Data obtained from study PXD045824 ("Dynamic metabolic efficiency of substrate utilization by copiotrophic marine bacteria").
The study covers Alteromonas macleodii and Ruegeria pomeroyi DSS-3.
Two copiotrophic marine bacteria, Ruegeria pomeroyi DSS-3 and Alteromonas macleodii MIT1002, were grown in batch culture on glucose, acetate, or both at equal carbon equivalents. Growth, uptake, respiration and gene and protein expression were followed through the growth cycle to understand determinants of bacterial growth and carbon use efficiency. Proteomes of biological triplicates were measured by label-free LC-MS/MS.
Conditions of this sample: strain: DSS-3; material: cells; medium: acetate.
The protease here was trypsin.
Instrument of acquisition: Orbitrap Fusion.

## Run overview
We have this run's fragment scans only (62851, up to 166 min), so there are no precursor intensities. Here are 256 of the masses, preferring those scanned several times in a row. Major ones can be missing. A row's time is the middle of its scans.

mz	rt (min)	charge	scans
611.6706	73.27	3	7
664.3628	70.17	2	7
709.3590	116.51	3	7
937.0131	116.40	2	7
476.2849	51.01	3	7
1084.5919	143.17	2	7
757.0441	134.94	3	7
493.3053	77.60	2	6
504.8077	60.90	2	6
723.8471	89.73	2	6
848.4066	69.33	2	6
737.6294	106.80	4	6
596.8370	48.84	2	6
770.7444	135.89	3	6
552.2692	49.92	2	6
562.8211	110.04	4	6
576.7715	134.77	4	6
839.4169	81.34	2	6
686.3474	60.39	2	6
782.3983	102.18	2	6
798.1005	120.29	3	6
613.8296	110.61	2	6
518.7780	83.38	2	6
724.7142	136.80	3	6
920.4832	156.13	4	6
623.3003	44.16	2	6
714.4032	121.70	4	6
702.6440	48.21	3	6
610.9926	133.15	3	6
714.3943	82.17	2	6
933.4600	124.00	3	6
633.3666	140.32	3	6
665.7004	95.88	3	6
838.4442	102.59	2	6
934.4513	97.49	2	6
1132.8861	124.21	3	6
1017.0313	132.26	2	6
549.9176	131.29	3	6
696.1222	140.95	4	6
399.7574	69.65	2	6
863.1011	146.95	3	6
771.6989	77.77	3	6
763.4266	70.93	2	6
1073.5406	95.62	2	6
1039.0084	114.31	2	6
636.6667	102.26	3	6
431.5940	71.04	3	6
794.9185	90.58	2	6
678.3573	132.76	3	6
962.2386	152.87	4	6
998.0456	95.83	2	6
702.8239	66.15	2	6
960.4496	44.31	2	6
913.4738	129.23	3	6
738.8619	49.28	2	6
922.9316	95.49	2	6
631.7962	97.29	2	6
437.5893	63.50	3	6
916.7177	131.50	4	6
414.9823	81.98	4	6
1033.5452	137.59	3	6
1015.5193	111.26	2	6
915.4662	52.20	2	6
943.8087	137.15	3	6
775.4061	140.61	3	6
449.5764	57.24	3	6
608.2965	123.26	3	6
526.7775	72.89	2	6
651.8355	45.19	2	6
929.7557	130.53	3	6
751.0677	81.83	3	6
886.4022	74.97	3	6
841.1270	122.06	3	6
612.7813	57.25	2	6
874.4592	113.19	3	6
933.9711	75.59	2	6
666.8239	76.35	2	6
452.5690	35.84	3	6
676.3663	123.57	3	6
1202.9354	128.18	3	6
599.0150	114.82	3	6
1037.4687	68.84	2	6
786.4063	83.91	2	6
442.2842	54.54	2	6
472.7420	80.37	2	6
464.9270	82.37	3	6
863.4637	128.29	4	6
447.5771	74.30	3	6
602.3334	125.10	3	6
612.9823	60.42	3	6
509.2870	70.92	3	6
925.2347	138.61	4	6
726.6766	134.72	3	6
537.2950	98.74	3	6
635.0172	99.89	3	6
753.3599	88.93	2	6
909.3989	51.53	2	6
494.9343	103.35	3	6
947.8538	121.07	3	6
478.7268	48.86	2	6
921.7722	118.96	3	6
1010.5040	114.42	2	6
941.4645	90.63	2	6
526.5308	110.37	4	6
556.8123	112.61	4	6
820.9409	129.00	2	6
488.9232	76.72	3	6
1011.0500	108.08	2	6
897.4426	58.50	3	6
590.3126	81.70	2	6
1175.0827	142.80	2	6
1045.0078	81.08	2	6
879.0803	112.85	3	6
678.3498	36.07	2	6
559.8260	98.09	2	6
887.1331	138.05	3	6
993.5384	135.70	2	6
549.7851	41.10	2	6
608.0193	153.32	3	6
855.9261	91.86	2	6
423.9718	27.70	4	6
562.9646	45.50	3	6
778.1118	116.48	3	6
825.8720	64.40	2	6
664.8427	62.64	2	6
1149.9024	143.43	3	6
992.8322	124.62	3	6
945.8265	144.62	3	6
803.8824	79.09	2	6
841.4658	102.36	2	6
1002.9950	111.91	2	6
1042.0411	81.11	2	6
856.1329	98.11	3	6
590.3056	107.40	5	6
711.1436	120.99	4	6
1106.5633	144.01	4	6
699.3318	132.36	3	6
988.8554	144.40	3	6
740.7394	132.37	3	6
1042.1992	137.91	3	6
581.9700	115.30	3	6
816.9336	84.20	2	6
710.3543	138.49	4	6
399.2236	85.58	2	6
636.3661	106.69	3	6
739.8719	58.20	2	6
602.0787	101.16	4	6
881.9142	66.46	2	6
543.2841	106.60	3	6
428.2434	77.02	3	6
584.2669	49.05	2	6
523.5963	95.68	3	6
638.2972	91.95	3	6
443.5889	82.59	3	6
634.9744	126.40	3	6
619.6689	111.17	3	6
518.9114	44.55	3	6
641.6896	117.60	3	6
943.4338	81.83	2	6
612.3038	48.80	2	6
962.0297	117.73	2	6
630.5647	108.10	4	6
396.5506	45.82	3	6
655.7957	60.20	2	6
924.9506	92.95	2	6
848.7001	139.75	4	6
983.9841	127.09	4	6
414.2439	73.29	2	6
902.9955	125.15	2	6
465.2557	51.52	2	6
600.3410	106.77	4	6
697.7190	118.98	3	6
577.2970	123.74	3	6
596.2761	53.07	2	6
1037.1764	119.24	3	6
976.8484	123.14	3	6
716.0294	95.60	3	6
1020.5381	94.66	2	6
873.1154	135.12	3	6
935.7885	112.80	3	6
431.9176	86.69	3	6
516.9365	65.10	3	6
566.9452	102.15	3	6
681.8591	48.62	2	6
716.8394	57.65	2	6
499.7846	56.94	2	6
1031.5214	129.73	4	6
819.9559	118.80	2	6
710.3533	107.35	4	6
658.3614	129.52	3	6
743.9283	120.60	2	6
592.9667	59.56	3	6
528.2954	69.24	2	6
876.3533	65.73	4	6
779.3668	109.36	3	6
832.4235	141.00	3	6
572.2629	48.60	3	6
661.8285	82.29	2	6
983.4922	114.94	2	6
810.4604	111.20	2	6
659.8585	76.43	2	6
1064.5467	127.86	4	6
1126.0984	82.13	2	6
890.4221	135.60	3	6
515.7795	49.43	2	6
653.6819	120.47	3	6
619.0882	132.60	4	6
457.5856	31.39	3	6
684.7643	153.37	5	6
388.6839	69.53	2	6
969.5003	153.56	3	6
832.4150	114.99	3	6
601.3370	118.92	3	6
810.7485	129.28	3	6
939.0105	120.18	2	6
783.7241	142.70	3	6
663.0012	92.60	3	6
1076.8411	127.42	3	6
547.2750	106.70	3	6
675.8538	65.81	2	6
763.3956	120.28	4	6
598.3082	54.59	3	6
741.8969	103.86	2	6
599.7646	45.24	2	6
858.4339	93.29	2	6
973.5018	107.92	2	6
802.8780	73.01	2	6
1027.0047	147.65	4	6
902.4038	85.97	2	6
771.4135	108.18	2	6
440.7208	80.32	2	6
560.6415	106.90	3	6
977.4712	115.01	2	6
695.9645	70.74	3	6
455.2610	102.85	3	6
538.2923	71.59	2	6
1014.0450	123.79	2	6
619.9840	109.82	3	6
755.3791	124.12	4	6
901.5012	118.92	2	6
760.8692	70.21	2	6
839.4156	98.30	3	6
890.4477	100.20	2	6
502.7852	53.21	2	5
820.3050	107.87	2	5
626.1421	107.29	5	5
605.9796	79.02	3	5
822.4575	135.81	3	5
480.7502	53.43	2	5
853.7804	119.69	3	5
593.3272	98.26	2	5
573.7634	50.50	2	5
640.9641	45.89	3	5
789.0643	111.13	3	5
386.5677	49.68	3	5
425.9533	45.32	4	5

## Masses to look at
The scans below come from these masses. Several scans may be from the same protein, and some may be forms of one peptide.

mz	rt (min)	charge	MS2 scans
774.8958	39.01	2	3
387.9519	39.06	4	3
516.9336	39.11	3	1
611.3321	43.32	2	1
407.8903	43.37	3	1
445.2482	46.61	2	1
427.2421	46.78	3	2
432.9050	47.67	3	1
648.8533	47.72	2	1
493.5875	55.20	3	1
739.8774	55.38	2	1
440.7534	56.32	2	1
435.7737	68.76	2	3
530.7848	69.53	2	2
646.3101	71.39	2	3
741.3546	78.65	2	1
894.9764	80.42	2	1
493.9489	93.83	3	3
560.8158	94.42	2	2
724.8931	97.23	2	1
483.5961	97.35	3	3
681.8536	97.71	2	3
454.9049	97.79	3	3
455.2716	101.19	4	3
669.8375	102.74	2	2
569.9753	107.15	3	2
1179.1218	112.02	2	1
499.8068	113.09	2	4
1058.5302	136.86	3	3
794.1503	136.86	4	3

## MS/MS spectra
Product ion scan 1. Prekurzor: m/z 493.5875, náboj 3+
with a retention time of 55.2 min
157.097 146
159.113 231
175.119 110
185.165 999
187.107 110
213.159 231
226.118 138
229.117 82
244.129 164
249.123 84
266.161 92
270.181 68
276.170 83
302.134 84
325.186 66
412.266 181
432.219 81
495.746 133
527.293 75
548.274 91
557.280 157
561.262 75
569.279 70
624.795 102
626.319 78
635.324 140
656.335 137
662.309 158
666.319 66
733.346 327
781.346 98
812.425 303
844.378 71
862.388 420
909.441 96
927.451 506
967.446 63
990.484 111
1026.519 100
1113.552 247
Best match: IVEFKEATEQER
Reliability: very strong
Fragment assignments: 175.12 is y1, 185.17 is a2, 213.16 is b2, 229.12 is int. VE, 276.17 is int. FK, 302.13 is int. EAT, 432.22 is y3, 495.75 is y8^2, 561.26 is y4, 569.28 is y9^2, 624.80 is y10-18^2, 662.31 is y5, 733.35 is y6, 844.38 is y7-18, 862.39 is y7, 990.48 is y8

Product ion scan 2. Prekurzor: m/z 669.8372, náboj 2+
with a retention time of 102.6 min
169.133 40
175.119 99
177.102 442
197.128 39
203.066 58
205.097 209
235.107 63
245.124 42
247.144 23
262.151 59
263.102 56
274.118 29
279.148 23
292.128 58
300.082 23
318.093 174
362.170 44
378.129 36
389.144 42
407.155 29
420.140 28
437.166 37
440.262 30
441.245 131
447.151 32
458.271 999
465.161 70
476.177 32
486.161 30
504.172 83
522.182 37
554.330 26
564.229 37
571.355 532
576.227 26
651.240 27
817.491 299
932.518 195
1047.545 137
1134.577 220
Best match: GFSDDFVIPVSR
Reliability: very strong
Fragment assignments: 169.13 is int. PV-28, 175.12 is y1, 177.10 is a2, 197.13 is int. PV, 203.07 is int. SD, 205.10 is b2, 235.11 is int. FS, 245.12 is y2-17, 247.14 is int. FV, 262.15 is y2, 263.10 is int. DF, 274.12 is b3-18, 292.13 is b3, 300.08 is int. SDD-18, 318.09 is int. SDD, 362.17 is int. DFV, 378.13 is int. DDF, 389.14 is b4-18, 407.16 is b4, 440.26 is y4-18, 441.25 is y4-17, 458.27 is y4, 465.16 is int. FSDD, 504.17 is b5-18, 522.18 is b5, 554.33 is y5-17, 571.36 is y5, 651.24 is b6-18, 817.49 is y7, 932.52 is y8, 1047.55 is y9, 1134.58 is y10

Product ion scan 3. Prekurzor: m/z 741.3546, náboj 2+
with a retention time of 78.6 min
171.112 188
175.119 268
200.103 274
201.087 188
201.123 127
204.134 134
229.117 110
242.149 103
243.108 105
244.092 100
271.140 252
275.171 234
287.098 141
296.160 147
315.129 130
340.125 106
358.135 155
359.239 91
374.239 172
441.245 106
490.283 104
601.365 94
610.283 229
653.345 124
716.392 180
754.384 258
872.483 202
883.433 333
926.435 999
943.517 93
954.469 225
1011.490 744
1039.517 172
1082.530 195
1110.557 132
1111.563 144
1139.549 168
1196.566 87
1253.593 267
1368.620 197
Best match: IDGGGAGAETYMALR
Reliability: very strong
Fragment assignments: 175.12 is y1, 200.10 is int. AGA, 201.09 is int. AE, 201.12 is a2, 229.12 is b2, 243.11 is int. GGGA, 287.10 is int. DGGG, 359.24 is y3, 490.28 is y4, 653.35 is y5, 754.38 is y6, 883.43 is y7, 954.47 is y8, 1011.49 is y9, 1082.53 is y10, 1139.55 is y11, 1196.57 is y12, 1253.59 is y13, 1368.62 is y14

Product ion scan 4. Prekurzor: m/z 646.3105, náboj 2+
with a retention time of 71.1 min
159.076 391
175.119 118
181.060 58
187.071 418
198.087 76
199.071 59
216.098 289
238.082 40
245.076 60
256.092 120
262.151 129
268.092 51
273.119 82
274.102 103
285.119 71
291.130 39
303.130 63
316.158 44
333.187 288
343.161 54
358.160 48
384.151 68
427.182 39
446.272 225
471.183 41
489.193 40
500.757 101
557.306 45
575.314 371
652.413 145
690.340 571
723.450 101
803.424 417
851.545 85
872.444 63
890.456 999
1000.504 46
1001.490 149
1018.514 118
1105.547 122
Best match: DASQSLDEIASR
Reliability: very strong
Fragment assignments: 159.08 is a2, 175.12 is y1, 187.07 is b2, 198.09 is int. SQ-18, 216.10 is int. SQ, 245.08 is int. DE, 256.09 is b3-18, 262.15 is y2, 274.10 is b3, 285.12 is int. SQS-18, 303.13 is int. SQS, 316.16 is y3-17, 333.19 is y3, 358.16 is int. LDE, 384.15 is b4-18, 446.27 is y4, 471.18 is b5-18, 489.19 is b5, 500.76 is y9-18^2, 557.31 is y5-18, 575.31 is y5, 690.34 is y6, 803.42 is y7, 872.44 is y8-18, 890.46 is y8, 1000.50 is y9-18, 1001.49 is y9-17, 1018.51 is y9, 1105.55 is y10

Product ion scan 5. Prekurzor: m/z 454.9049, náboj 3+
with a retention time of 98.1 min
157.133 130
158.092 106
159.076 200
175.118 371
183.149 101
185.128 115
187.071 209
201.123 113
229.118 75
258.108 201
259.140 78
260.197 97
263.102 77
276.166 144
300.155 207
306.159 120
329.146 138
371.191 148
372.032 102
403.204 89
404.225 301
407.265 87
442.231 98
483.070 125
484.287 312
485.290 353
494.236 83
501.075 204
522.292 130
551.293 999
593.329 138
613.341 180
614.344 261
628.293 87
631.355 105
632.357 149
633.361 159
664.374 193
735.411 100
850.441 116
Best match: ADLAAADAIFQTR
Reliability: very strong
Fragment assignments: 157.13 is int. LA-28, 158.09 is y1-17, 159.08 is a2, 175.12 is y1, 185.13 is int. LA, 187.07 is b2, 201.12 is int. DL-28, 229.12 is int. DL, 258.11 is int. AAD, 259.14 is y2-17, 276.17 is y2, 300.16 is b3, 329.15 is int. AAAD, 371.19 is b4, 404.23 is y3, 442.23 is b5, 551.29 is y4, 628.29 is b7, 664.37 is y5, 735.41 is y6, 850.44 is y7

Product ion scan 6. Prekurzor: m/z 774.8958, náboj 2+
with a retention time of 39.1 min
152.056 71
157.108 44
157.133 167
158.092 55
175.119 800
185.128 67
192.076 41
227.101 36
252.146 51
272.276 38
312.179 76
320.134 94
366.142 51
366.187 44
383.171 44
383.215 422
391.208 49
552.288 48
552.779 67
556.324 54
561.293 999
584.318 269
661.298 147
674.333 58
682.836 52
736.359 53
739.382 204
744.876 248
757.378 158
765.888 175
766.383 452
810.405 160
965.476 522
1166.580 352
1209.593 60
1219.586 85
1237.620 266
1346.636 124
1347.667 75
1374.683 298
Best match: ALQDRPEVQEAHR
Reliability: very strong
Fragment assignments: 157.11 is y1-18, 157.13 is a2, 158.09 is y1-17, 175.12 is y1, 185.13 is b2, 227.10 is int. PE, 312.18 is y2, 366.19 is y3-17, 383.22 is y3, 552.29 is y9-18^2, 552.78 is y9-17^2, 561.29 is y9^2, 584.32 is b5, 674.33 is y11-17^2, 682.84 is y11^2, 739.38 is y6, 765.89 is prec-18^2, 766.38 is prec-17^2, 810.41 is b7, 965.48 is y8, 1166.58 is b10, 1219.59 is b11-18, 1237.62 is b11, 1346.64 is y11-18, 1374.68 is b12

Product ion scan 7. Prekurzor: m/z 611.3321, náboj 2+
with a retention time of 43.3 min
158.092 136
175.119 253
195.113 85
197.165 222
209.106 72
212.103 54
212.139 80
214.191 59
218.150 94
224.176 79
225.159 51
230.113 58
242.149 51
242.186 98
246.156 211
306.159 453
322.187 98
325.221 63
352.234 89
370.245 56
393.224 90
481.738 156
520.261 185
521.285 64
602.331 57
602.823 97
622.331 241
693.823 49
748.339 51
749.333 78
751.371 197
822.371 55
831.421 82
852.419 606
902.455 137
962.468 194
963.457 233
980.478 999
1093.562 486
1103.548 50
Best match: KIQTETQFAR
Reliability: very strong
Fragment assignments: 158.09 is y1-17, 175.12 is y1, 212.10 is int. QT-18, 214.19 is a2, 224.18 is b2-18, 225.16 is b2-17, 230.11 is int. QT, 242.15 is int. IQ, 242.19 is b2, 246.16 is y2, 352.23 is b3-18, 370.25 is b3, 393.22 is y3, 481.74 is y8-18^2, 521.29 is y4, 602.33 is prec-18^2, 602.82 is prec-17^2, 622.33 is y5, 751.37 is y6, 852.42 is y7, 962.47 is y8-18, 963.46 is y8-17, 980.48 is y8, 1093.56 is y9

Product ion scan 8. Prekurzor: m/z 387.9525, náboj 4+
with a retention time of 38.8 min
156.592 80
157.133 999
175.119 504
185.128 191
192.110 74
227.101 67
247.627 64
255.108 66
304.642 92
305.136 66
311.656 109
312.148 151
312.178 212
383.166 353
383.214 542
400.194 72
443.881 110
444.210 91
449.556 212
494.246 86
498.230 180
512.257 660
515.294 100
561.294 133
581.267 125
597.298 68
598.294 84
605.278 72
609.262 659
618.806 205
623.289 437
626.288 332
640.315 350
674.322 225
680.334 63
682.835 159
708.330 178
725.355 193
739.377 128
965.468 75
Same neutral mass as scan 6, at another charge and at about the same time. Shared peaks include scan 6's b2, y1, y2, y3, y6, y9^2 and y11^2.
Best match: ALQDRPEVQEAHR
Reliability: very strong
Fragment assignments: 156.59 is y2^2, 157.13 is a2, 175.12 is y1, 185.13 is b2, 192.11 is y3^2, 227.10 is int. PE, 247.63 is y4-18^2, 311.66 is y5-18^2, 312.15 is y5-17^2, 312.18 is y2, 383.21 is y3, 400.19 is int. QDR, 494.25 is y4-18, 498.23 is int. DRPE, 512.26 is y4, 561.29 is y9^2, 618.81 is y10^2, 623.29 is y5-17, 640.32 is y5, 674.32 is y11-17^2, 682.84 is y11^2, 739.38 is y6

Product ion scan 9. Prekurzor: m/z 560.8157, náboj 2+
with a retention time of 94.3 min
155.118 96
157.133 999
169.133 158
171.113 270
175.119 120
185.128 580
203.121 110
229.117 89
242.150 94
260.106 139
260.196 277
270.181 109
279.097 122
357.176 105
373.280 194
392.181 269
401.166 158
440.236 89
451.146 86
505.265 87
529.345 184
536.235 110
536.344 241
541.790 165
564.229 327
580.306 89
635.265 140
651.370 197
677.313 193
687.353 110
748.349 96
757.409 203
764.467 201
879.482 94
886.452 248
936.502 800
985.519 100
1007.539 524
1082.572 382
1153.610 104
Best match: LAGDIDYILK
Reliability: very strong
Fragment assignments: 157.13 is a2, 185.13 is b2, 229.12 is int. DI, 242.15 is b3, 260.20 is y2, 279.10 is int. DY, 357.18 is b4, 373.28 is y3, 392.18 is int. IDY, 401.17 is int. GDID, 505.27 is int. IDYI, 536.34 is y4, 651.37 is y5, 748.35 is b7, 879.48 is y7, 936.50 is y8, 1007.54 is y9

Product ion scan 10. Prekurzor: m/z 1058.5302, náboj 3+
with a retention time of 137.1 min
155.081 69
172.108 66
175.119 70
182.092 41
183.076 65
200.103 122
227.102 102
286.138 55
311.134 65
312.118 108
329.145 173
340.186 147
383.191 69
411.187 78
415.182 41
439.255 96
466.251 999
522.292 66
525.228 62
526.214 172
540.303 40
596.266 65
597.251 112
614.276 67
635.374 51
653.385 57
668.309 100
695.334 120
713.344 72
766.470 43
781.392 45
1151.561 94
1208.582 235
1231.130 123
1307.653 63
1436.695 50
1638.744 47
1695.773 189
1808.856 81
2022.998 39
Best match: QAEVDAVPELVTLLGSDEVGPC[+57.0215]LISDPGHR
Reliability: very strong
Fragment assignments: 155.08 is int. GP, 172.11 is a2, 175.12 is y1, 182.09 is b2-18, 183.08 is b2-17, 200.10 is b2, 227.10 is int. PE, 286.14 is int. VDA, 311.13 is b3-18, 312.12 is b3-17, 329.15 is b3, 340.19 is int. PEL, 383.19 is int. DAVP, 411.19 is b4-17, 415.18 is int. AEVD, 439.26 is int. VPEL, 466.25 is y4, 525.23 is b5-18, 526.21 is b5-17, 540.30 is int. PELVT, 596.27 is b6-18, 597.25 is b6-17, 614.28 is b6, 653.39 is int. PELVTL, 668.31 is y6, 695.33 is b7-18, 713.34 is b7, 781.39 is y7, 1151.56 is y10, 1208.58 is y11, 1231.13 is y23^2, 1307.65 is y12, 1436.70 is y13, 1638.74 is y15, 1695.77 is y16, 1808.86 is y17

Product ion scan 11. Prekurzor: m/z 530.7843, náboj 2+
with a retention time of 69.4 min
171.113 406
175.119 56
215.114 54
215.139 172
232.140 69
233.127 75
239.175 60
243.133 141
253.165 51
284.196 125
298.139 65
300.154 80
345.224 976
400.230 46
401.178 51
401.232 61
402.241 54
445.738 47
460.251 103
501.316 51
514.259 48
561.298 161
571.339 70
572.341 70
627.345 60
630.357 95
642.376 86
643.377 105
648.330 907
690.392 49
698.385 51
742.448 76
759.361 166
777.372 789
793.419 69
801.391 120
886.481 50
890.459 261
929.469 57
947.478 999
Best match: IGLESTDLRG
Reliability: very strong
Fragment assignments: 171.11 is b2, 215.11 is y2-17, 215.14 is int. LE-28, 232.14 is y2, 243.13 is int. LE, 284.20 is b3, 300.15 is int. GLE, 345.22 is y3, 460.25 is y4, 561.30 is y5, 648.33 is y6, 759.36 is y7-18, 777.37 is y7, 890.46 is y8, 929.47 is y9-18, 947.48 is y9

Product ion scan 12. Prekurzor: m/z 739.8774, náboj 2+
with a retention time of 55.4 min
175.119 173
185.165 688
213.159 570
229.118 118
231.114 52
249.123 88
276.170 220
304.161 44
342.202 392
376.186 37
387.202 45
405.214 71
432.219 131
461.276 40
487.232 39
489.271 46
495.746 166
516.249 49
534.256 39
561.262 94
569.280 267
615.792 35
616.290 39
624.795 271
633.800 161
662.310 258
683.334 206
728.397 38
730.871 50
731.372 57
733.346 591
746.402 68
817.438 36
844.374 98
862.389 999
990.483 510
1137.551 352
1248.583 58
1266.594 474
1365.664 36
The same neutral mass as scan 1, at another charge and at about the same time. Recurring here: that scan's y3, y4, y5, y6, y7, y8, y8^2 and y9^2.
Best match: IVEFKEATEQER
Reliability: very strong
Fragment assignments: 175.12 is y1, 185.17 is a2, 213.16 is b2, 229.12 is int. VE, 276.17 is int. FK, 304.16 is y2, 342.20 is b3, 376.19 is int. VEF, 387.20 is int. EFK-18, 405.21 is int. EFK, 432.22 is y3, 461.28 is a4, 487.23 is y8-17^2, 489.27 is b4, 495.75 is y8^2, 534.26 is int. EFKE, 561.26 is y4, 569.28 is y9^2, 624.80 is y10-18^2, 633.80 is y10^2, 662.31 is y5, 683.33 is y11^2, 728.40 is b6-18, 730.87 is prec-18^2, 731.37 is prec-18^2 isotope, 733.35 is y6, 746.40 is b6, 817.44 is b7, 844.37 is y7-18, 862.39 is y7, 990.48 is y8, 1137.55 is y9, 1248.58 is y10-18, 1266.59 is y10, 1365.66 is y11

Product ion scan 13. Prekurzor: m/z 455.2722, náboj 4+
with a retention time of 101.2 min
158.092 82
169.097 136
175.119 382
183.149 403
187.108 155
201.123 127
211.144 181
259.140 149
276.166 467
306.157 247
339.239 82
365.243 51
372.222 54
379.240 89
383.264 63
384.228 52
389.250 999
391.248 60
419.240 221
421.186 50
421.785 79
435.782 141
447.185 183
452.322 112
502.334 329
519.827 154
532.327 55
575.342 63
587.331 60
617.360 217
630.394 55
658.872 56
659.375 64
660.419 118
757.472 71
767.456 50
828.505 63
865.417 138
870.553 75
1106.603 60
Best match: PIKIPAHLPAYDILTR
Reliability: very strong
Fragment assignments: 158.09 is y1-17, 169.10 is int. PA, 175.12 is y1, 183.15 is a2, 211.14 is b2, 259.14 is y2-17, 276.17 is y2, 306.16 is int. PAH, 339.24 is b3, 372.22 is y3-17, 379.24 is b7^2, 389.25 is y3, 419.24 is int. IPAH, 435.78 is b8^2, 447.19 is int. PAYD, 452.32 is b4, 502.33 is y4, 519.83 is b10^2, 587.33 is int. PAHLPA, 617.36 is y5, 658.87 is b12^2, 659.38 is b12^2 isotope, 757.47 is b7, 870.55 is b8

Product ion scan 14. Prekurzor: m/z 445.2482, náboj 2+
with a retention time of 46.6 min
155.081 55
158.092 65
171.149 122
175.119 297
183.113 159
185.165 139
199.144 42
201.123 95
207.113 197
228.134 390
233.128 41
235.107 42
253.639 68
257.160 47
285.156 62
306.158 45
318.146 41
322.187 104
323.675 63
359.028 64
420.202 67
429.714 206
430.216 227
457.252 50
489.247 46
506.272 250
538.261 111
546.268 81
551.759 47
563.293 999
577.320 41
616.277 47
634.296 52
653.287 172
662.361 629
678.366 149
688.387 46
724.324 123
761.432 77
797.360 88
Best match: GAVVGPYAR
Reliability: very strong
Fragment assignments: 155.08 is int. GP, 158.09 is y1-17, 171.15 is int. VV-28, 175.12 is y1, 199.14 is int. VV, 207.11 is int. YA-28, 228.13 is b3, 235.11 is int. YA, 253.64 is y4^2, 318.15 is int. GPY, 489.25 is y4-17, 506.27 is y4, 546.27 is y5-17, 563.29 is y5, 662.36 is y6, 761.43 is y7

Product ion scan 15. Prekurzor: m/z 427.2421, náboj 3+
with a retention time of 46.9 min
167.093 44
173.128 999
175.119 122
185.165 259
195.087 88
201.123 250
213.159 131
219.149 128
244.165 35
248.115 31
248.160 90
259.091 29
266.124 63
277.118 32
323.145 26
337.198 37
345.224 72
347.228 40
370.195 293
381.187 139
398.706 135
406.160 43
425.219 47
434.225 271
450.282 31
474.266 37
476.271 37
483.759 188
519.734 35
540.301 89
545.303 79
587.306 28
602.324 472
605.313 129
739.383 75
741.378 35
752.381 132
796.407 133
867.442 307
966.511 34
Best match: TVIVAGHGAEAVR
Reliability: very strong
Fragment assignments: 167.09 is int. GH-28, 173.13 is a2, 175.12 is y1, 185.17 is int. VI-28, 195.09 is int. GH, 201.12 is b2, 213.16 is int. VI, 266.12 is int. AGH, 323.15 is int. AGHG, 345.22 is y3, 370.20 is y7^2, 398.71 is y8^2, 425.22 is y9-18^2, 434.23 is y9^2, 474.27 is y4, 483.76 is y10^2, 540.30 is y11^2, 545.30 is y5, 602.32 is y6, 739.38 is y7, 796.41 is y8, 867.44 is y9, 966.51 is y10
Apparently also in the isolation window: VFEEVTK, 2+, precursor 426.23. Ions: 248.16 is y2, 347.23 is y3, 476.27 is y4, 605.31 is y5, 752.38 is y6

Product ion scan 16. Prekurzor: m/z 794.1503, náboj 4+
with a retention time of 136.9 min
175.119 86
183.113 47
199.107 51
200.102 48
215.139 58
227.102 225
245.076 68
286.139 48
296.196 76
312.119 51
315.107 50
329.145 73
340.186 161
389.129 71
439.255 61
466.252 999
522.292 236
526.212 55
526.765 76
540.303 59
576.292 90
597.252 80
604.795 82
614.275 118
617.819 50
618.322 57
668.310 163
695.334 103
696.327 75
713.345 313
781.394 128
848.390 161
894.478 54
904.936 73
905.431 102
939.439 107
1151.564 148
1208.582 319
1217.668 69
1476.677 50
Same neutral mass as scan 10, in a different charge state and at about the same time. Shared peaks include scan 10's b6, b7, y1, y4, y6, y7, y10 and y11.
Best match: QAEVDAVPELVTLLGSDEVGPC[+57.0215]LISDPGHR
Reliability: strong
Fragment assignments: 175.12 is y1, 199.11 is int. PE-28, 200.10 is b2, 215.14 is int. TL, 227.10 is int. PE, 245.08 is int. DE, 286.14 is int. VDA, 312.12 is b3-17, 329.15 is b3, 340.19 is int. PEL, 389.13 is int. GSDE, 439.26 is int. VPEL, 466.25 is y4, 526.21 is b5-17, 540.30 is int. PELVT, 597.25 is b6-17, 604.80 is y11^2, 614.28 is b6, 668.31 is y6, 695.33 is b7-18, 713.35 is b7, 781.39 is y7, 848.39 is y16^2, 894.48 is y8, 904.94 is y17^2, 905.43 is y17^2 isotope, 939.44 is b9, 1151.56 is y10, 1208.58 is y11

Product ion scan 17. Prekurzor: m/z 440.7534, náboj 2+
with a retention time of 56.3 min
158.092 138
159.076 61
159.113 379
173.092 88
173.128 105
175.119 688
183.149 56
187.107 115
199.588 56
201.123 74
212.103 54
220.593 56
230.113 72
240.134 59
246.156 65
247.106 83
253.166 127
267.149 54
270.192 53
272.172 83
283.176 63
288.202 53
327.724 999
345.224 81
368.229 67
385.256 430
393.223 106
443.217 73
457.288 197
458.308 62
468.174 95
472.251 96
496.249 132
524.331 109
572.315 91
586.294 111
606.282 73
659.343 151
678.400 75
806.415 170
Best match: [-17.0265]-QDIRPLR
Reliability: very strong
Fragment assignments: 158.09 is y1-17, 175.12 is y1, 270.19 is y2-18, 288.20 is y2, 327.72 is y5^2, 368.23 is y3-17, 385.26 is y3, 496.25 is b4, 524.33 is y4-17
Apparently also in the isolation window: SVAGTVFSDGKPR, 3+, precursor 440.90. Ions: 187.11 is b2, 272.17 is y2, 457.29 is y4, 572.32 is y5, 659.34 is y6, 806.42 is y7

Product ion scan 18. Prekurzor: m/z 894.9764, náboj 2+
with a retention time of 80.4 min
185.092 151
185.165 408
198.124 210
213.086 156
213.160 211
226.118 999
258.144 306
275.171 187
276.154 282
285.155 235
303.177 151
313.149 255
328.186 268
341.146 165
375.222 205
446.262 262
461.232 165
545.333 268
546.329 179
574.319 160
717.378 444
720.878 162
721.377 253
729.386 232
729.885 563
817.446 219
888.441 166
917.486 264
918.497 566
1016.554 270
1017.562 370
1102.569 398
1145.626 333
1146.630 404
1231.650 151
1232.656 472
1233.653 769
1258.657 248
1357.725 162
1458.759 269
Best match: IGNFVEIKNAEIGEGAK
Reliability: very strong
Fragment assignments: 258.14 is y3-17, 275.17 is y3, 285.16 is b3, 461.23 is y5, 574.32 is y6, 888.44 is y9, 1258.66 is y12, 1357.73 is y13

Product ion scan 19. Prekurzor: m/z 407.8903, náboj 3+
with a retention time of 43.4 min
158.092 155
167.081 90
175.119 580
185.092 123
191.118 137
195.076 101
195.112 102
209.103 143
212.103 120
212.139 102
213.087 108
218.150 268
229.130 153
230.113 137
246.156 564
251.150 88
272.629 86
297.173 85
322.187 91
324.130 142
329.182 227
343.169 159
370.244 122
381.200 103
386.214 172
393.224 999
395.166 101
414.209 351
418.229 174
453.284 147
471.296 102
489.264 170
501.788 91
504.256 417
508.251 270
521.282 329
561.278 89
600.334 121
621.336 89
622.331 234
The same neutral mass as scan 7, at another charge and at about the same time. Shared peaks include scan 7's b3, y1, y2, y3, y4 and y5.
Best match: KIQTETQFAR
Reliability: very strong
Fragment assignments: 158.09 is y1-17, 175.12 is y1, 212.10 is int. QT-18, 229.13 is y2-17, 230.11 is int. QT, 246.16 is y2, 370.24 is b3, 393.22 is y3, 453.28 is b4-18, 471.30 is b4, 504.26 is y4-17, 521.28 is y4, 600.33 is b5, 622.33 is y5
Apparently also in the isolation window: LAHADLNAAEAK, 3+, precursor 408.55. Ions: 218.15 is y2, 322.19 is b3, 418.23 is y4, 489.26 is y5, 508.25 is b5, 621.34 is b6

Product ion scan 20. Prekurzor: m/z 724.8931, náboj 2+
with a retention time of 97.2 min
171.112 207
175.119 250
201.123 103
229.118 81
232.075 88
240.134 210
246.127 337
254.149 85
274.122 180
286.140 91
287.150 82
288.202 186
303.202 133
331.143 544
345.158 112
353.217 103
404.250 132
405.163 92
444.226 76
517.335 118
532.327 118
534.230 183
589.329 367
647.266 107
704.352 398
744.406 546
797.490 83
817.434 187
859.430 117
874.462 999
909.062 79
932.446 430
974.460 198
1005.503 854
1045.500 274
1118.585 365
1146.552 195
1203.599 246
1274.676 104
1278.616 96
Best match: FRDDGILDLTGVK
Reliability: very strong
Fragment assignments: 287.15 is b2-17, 303.20 is y3, 404.25 is y4, 517.34 is y5, 534.23 is b4, 932.45 is b8, 1203.60 is b11
Apparently also in the isolation window: VAC[+57.0215]LMGIDATELR, 2+, precursor 724.86. Ions: 171.11 is b2, 175.12 is y1, 288.20 is y2, 331.14 is b3, 444.23 is b4, 589.33 is y5, 704.35 is y6, 874.46 is y8, 1005.50 is y9, 1118.59 is y10, 1278.62 is y11

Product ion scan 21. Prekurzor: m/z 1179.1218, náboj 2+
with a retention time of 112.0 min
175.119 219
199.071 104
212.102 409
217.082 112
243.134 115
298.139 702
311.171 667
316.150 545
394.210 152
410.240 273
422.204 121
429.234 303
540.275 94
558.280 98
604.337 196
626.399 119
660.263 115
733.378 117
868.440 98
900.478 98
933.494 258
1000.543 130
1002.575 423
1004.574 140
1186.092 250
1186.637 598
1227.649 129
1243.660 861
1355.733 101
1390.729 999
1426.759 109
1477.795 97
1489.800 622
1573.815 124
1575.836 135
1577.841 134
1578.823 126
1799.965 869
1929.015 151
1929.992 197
Best match: DTVIEPNVVFGPGVTVESGATIR
Reliability: very strong
Fragment assignments: 175.12 is y1, 199.07 is b2-18, 212.10 is int. PN, 217.08 is b2, 243.13 is int. IE, 298.14 is b3-18, 311.17 is int. PNV, 316.15 is b3, 410.24 is int. PNVV, 429.23 is b4, 558.28 is b5, 604.34 is y6, 733.38 is y7, 868.44 is b8, 900.48 is y18^2, 933.49 is y9, 1186.64 is y12, 1243.66 is y13, 1390.73 is y14, 1489.80 is y15, 1799.97 is y18, 1929.02 is y19

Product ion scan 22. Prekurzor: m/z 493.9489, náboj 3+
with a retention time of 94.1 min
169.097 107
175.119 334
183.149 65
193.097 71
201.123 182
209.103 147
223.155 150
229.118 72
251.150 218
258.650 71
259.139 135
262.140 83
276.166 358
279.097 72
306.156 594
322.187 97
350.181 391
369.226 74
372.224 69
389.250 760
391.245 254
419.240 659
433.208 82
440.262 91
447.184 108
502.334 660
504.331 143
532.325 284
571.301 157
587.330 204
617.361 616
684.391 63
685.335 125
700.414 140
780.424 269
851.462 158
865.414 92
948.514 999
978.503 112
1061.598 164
Compared with scan 13, the neutral mass is about 338.23 Da lighter. Shared peaks include that scan's y1, y2, y3, y4 and y5. Shifted by that mass: that scan's b7 to 419.24 (b4 here), b8 to 532.33 (b5 here).
Best match: IPAHLPAYDILTR
Reliability: very strong
Fragment assignments: 169.10 is int. PA, 175.12 is y1, 183.15 is a2, 201.12 is int. DI-28, 209.10 is int. AH, 223.16 is int. HL-28, 229.12 is int. DI, 251.15 is int. HL, 259.14 is y2-17, 276.17 is y2, 279.10 is int. YD, 306.16 is int. PAH, 322.19 is int. AHL, 372.22 is y3-17, 389.25 is y3, 391.25 is a4, 419.24 is b4, 447.18 is int. PAYD, 502.33 is y4, 504.33 is a5, 532.33 is b5, 587.33 is int. PAHLPA, 617.36 is y5, 700.41 is b7, 780.42 is y6, 851.46 is y7, 948.51 is y8, 978.50 is b9, 1061.60 is y9

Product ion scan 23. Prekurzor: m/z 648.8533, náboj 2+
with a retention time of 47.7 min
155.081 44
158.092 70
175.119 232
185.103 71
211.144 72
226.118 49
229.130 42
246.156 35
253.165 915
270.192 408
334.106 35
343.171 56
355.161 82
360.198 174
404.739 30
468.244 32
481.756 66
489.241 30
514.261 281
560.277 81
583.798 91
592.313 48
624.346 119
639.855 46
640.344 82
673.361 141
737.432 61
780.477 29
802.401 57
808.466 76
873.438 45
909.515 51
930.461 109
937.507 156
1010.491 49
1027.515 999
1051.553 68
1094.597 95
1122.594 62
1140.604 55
Best match: LRPGAELAENAR
Reliability: very strong
Fragment assignments: 155.08 is int. PG, 158.09 is y1-17, 175.12 is y1, 226.12 is int. PGA, 229.13 is y2-17, 246.16 is y2, 253.17 is b2-17, 270.19 is b2, 343.17 is y3-17, 355.16 is int. PGAE, 360.20 is y3, 404.74 is b8^2, 468.24 is int. PGAEL, 489.24 is y4, 514.26 is y10^2, 560.28 is y5, 583.80 is y11-17^2, 592.31 is y11^2, 624.35 is b6, 640.34 is prec-17^2, 673.36 is y6, 737.43 is b7, 780.48 is a8, 802.40 is y7, 808.47 is b8, 873.44 is y8, 909.52 is a9, 930.46 is y9, 937.51 is b9, 1010.49 is y10-17, 1027.52 is y10, 1051.55 is b10, 1094.60 is a11, 1122.59 is b11

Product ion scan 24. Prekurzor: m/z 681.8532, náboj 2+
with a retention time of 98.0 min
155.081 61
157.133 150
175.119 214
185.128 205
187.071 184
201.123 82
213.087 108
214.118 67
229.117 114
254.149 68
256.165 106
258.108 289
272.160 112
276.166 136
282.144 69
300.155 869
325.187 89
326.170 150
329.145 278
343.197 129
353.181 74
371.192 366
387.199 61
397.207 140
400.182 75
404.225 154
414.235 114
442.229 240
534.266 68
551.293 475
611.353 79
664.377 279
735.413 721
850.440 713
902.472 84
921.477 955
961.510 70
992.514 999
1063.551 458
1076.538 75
The same neutral mass as scan 5, at another charge and at about the same time. Shared peaks include that scan's b5, y1, y2, y3, y4, y5, y6 and y7.
Best match: ADLAAADAIFQTR
Reliability: very strong
Fragment assignments: 157.13 is int. LA-28, 175.12 is y1, 185.13 is int. LA, 187.07 is b2, 201.12 is int. DL-28, 214.12 is int. AAA, 229.12 is int. DL, 256.17 is int. LAA, 258.11 is int. AAD, 272.16 is a3, 276.17 is y2, 282.14 is b3-18, 300.16 is b3, 329.15 is int. AAAD, 343.20 is a4, 353.18 is b4-18, 371.19 is b4, 387.20 is y3-17, 404.23 is y3, 414.24 is a5, 442.23 is b5, 534.27 is y4-17, 551.29 is y4, 664.38 is y5, 735.41 is y6, 850.44 is y7, 921.48 is y8, 992.51 is y9, 1063.55 is y10

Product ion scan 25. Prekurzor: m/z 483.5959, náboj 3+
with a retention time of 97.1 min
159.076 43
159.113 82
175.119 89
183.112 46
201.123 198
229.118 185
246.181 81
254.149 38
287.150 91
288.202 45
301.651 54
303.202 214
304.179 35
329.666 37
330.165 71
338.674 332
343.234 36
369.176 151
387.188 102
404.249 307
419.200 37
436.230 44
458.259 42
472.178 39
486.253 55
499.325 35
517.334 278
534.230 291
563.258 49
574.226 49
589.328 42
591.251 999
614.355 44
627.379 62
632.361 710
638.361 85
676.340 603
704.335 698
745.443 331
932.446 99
Same neutral mass as scan 20, at another charge and at about the same time. Recurring here: that scan's b4, b8, y3, y4 and y5.
Best match: FRDDGILDLTGVK
Reliability: very strong
Fragment assignments: 159.08 is int. TG, 201.12 is int. LD-28, 229.12 is int. LD, 246.18 is y2, 287.15 is b2-17, 303.20 is y3, 304.18 is b2, 330.17 is int. DLT, 387.19 is int. DLTG, 404.25 is y4, 419.20 is b3, 499.33 is y5-18, 517.33 is y5, 534.23 is b4, 563.26 is a5, 574.23 is b5-17, 591.25 is b5, 614.36 is y6-18, 632.36 is y6, 676.34 is a6, 704.34 is b6, 745.44 is y7, 932.45 is b8

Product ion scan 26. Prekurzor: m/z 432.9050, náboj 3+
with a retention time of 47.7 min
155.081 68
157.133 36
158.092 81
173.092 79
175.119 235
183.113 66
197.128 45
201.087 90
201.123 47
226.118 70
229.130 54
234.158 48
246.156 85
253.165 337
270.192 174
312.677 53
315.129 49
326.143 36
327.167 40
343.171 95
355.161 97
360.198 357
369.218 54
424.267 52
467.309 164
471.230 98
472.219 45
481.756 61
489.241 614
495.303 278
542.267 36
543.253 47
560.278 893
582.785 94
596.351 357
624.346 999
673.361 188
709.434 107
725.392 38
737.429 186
The same neutral mass as scan 23, in a different charge state and at about the same time. The peaks in common include that scan's b6, b7, y1, y2, y3, y4, y5 and y6.
Best match: LRPGAELAENAR
Reliability: very strong
Fragment assignments: 155.08 is int. PG, 158.09 is y1-17, 173.09 is int. AE-28, 175.12 is y1, 201.09 is int. AE, 226.12 is int. PGA, 229.13 is y2-17, 246.16 is y2, 253.17 is b2-17, 270.19 is b2, 312.68 is b6^2, 315.13 is int. AEN, 343.17 is y3-17, 355.16 is int. PGAE, 360.20 is y3, 369.22 is b7^2, 424.27 is b4, 467.31 is a5, 471.23 is y4-18, 472.22 is y4-17, 489.24 is y4, 495.30 is b5, 542.27 is y5-18, 543.25 is y5-17, 560.28 is y5, 596.35 is a6, 624.35 is b6, 673.36 is y6, 709.43 is a7, 737.43 is b7

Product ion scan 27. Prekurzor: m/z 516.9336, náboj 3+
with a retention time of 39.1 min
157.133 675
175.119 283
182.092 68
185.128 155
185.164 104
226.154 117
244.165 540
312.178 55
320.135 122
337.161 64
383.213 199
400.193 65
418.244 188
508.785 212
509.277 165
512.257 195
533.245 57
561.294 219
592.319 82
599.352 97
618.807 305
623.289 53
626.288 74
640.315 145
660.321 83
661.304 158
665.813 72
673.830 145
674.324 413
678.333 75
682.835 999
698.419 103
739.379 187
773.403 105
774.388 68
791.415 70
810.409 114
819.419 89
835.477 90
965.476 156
Same neutral mass as scan 6, at another charge and at about the same time. Recurring here: scan 6's b7, y1, y2, y3, y6, y8, y9^2 and y11^2.
Best match: ALQDRPEVQEAHR
Reliability: very strong
Fragment assignments: 157.13 is a2, 175.12 is y1, 185.13 is b2, 312.18 is y2, 383.21 is y3, 400.19 is int. QDR, 512.26 is y4, 561.29 is y9^2, 618.81 is y10^2, 623.29 is y5-17, 640.32 is y5, 673.83 is y11-18^2, 674.32 is y11-17^2, 682.84 is y11^2, 739.38 is y6, 810.41 is b7, 965.48 is y8
Apparently also in the isolation window: QAHVNAGLPK, 2+, precursor 517.79. Ions: 244.17 is y2, 337.16 is b3, 599.35 is y6, 678.33 is b7, 698.42 is y7, 791.42 is b8, 835.48 is y8

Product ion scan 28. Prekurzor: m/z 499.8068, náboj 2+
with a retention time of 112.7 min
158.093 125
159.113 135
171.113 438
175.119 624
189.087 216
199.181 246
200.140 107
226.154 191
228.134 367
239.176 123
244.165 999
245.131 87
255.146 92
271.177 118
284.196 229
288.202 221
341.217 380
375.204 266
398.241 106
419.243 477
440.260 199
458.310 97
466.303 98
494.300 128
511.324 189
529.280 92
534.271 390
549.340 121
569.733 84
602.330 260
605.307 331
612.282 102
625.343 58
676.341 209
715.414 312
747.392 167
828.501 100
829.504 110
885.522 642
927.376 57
Best match: IGLLNLMPK
Reliability: very strong
Fragment assignments: 171.11 is b2, 226.15 is y2-18, 244.17 is y2, 284.20 is b3, 341.22 is int. LLN, 375.20 is y3, 398.24 is int. GLLN, 494.30 is b5-17, 511.32 is b5, 602.33 is y5, 715.41 is y6, 828.50 is y7, 885.52 is y8

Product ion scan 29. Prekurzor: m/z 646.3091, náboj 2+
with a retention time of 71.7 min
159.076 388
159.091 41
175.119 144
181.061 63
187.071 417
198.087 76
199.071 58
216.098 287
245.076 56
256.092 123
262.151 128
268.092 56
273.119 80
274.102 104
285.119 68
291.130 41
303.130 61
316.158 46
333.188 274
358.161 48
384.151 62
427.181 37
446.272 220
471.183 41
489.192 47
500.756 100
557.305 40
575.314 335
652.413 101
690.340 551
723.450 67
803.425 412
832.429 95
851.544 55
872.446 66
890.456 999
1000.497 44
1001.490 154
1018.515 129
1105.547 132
The same precursor as scan 4. Shared peaks include that scan's y3, y4, y5, y6, y7, y8, y9 and y10.
Best match: DASQSLDEIASR
Reliability: very strong
Fragment assignments: 159.08 is a2, 175.12 is y1, 187.07 is b2, 198.09 is int. SQ-18, 216.10 is int. SQ, 245.08 is int. DE, 256.09 is b3-18, 262.15 is y2, 274.10 is b3, 285.12 is int. SQS-18, 303.13 is int. SQS, 316.16 is y3-17, 333.19 is y3, 358.16 is int. LDE, 384.15 is b4-18, 446.27 is y4, 471.18 is b5-18, 489.19 is b5, 500.76 is y9-18^2, 557.31 is y5-18, 575.31 is y5, 690.34 is y6, 803.43 is y7, 872.45 is y8-18, 890.46 is y8, 1000.50 is y9-18, 1001.49 is y9-17, 1018.52 is y9, 1105.55 is y10

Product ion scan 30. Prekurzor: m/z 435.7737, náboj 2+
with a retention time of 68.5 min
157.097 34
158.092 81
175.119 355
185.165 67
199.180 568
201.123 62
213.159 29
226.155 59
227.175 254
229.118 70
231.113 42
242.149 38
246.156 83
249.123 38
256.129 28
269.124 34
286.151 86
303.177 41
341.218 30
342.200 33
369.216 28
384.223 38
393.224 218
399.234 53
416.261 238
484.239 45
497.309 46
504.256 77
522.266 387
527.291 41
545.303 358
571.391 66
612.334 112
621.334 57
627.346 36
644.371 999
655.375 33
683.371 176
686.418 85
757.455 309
Best match: ILVELQR
Reliability: very strong
Fragment assignments: 158.09 is y1-17, 175.12 is y1, 185.17 is int. LV-28, 199.18 is a2, 201.12 is int. VE-28, 213.16 is int. LV, 227.18 is b2, 229.12 is int. VE, 242.15 is int. LQ, 286.15 is y2-17, 303.18 is y2, 342.20 is int. LVE, 399.23 is y3-17, 416.26 is y3, 527.29 is y4-18, 545.30 is y4, 627.35 is y5-17, 644.37 is y5, 757.46 is y6
Apparently also in the isolation window: KPTGIDAVEFAR, 3+, precursor 435.24. Ions: 226.16 is b2, 246.16 is y2, 384.22 is b4, 393.22 is y3, 497.31 is b5, 522.27 is y4, 612.33 is b6, 621.33 is y5, 683.37 is b7

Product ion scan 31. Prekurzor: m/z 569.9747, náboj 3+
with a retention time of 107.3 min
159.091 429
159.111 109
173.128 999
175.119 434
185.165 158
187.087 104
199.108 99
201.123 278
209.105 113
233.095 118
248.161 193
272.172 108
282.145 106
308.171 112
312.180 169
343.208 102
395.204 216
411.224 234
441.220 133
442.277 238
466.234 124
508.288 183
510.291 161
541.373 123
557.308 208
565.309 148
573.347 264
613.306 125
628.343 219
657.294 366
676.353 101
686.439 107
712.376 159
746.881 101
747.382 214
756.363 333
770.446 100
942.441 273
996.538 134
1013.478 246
Best match: VSAVHAFPEFLVYTK
Reliability: very strong
Fragment assignments: 159.11 is a2, 248.16 is y2, 411.22 is y3, 510.29 is y4, 565.31 is b6, 676.35 is y11^2, 712.38 is b7, 770.45 is y6, 996.54 is y8

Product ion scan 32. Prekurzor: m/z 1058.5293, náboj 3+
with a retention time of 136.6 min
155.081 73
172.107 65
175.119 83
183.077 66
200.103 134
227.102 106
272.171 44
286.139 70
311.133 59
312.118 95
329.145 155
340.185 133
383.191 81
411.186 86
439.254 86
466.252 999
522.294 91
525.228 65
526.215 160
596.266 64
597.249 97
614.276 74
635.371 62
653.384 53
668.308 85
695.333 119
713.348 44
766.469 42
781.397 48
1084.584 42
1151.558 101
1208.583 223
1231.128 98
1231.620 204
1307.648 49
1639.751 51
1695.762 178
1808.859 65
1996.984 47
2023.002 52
The same precursor as scan 10. Recurring here: scan 10's y6, y7, y10, y11, y12, y16, y17 and y23^2.
Best match: QAEVDAVPELVTLLGSDEVGPC[+57.0215]LISDPGHR
Reliability: strong
Fragment assignments: 155.08 is int. GP, 172.11 is a2, 175.12 is y1, 183.08 is b2-17, 200.10 is b2, 227.10 is int. PE, 286.14 is int. VDA, 311.13 is b3-18, 312.12 is b3-17, 329.15 is b3, 340.19 is int. PEL, 383.19 is int. DAVP, 411.19 is b4-17, 439.25 is int. VPEL, 466.25 is y4, 525.23 is b5-18, 526.22 is b5-17, 596.27 is b6-18, 597.25 is b6-17, 614.28 is b6, 653.38 is int. PELVTL, 668.31 is y6, 695.33 is b7-18, 713.35 is b7, 781.40 is y7, 1151.56 is y10, 1208.58 is y11, 1231.13 is y23^2, 1231.62 is y23^2 isotope, 1307.65 is y12, 1695.76 is y16, 1808.86 is y17, 2023.00 is b20

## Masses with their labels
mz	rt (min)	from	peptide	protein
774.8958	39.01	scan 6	ALQDRPEVQEAHR	Transcriptional regulator, AsnC family (Q5LQ65)
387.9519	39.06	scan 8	ALQDRPEVQEAHR	Transcriptional regulator, AsnC family (Q5LQ65)
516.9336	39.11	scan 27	ALQDRPEVQEAHR	Transcriptional regulator, AsnC family (Q5LQ65)
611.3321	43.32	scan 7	KIQTETQFAR	metAA
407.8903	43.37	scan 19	KIQTETQFAR	metAA
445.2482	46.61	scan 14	GAVVGPYAR	glmU
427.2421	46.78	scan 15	TVIVAGHGAEAVR	glmU
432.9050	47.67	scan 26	LRPGAELAENAR	glmU
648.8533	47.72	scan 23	LRPGAELAENAR	glmU
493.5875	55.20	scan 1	IVEFKEATEQER	glmU
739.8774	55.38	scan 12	IVEFKEATEQER	glmU
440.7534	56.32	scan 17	[-17.0265]-QDIRPLR	metAA
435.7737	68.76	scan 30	ILVELQR	Transcriptional regulator, AsnC family (Q5LQ65)
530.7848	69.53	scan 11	IGLESTDLRG	metAA
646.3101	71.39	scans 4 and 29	DASQSLDEIASR	Transcriptional regulator, AsnC family (Q5LQ65)
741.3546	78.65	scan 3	IDGGGAGAETYMALR	TRAP dicarboxylate transporter, DctP subunit, putative (Q5LTE9)
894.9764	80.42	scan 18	IGNFVEIKNAEIGEGAK	glmU
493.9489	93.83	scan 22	IPAHLPAYDILTR	metAA
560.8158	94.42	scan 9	LAGDIDYILK	Transcriptional regulator, AsnC family (Q5LQ65)
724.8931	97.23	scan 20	FRDDGILDLTGVK	TRAP dicarboxylate transporter, DctP subunit, putative (Q5LTE9)
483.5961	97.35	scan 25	FRDDGILDLTGVK	TRAP dicarboxylate transporter, DctP subunit, putative (Q5LTE9)
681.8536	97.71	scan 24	ADLAAADAIFQTR	glmU
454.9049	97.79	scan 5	ADLAAADAIFQTR	glmU
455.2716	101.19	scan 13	PIKIPAHLPAYDILTR	metAA
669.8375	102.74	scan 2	GFSDDFVIPVSR	metAA
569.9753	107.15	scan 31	VSAVHAFPEFLVYTK	TRAP dicarboxylate transporter, DctP subunit, putative (Q5LTE9)
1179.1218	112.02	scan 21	DTVIEPNVVFGPGVTVESGATIR	glmU
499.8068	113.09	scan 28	IGLLNLMPK	metAA
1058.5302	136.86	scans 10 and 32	QAEVDAVPELVTLLGSDEVGPC[+57.0215]LISDPGHR	metAA
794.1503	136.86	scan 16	QAEVDAVPELVTLLGSDEVGPC[+57.0215]LISDPGHR	metAA

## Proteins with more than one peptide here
- Scans 1, 5, 12, 14, 15, 18, 21, 23, 24 and 26: 7 peptides of Bifunctional protein GlmU (glmU, Q5LPQ1). These scans cover residues 48-60, 152-163, 229-241, 270-292 and 305-342 of its 450 residues.
- Scans 2, 7, 10, 11, 13, 16, 17, 19, 22, 28 and 32: 8 peptides of Homoserine O-acetyltransferase (metAA, Q5LSN6). These scans cover residues 2-17, 31-56, 182-193, 199-228 and 303-312 of its 312 residues.
- Scans 3, 20, 25 and 31: 3 peptides of TRAP dicarboxylate transporter, DctP subunit, putative (SPO1465, Q5LTE9). These scans cover residues 35-49, 162-174 and 321-335 of its 342 residues.
- Scans 4, 6, 8, 9, 27, 29 and 30: 4 peptides of Transcriptional regulator, AsnC family (SPO2631, Q5LQ65). These scans cover residues 12-30 and 89-111 of its 153 residues.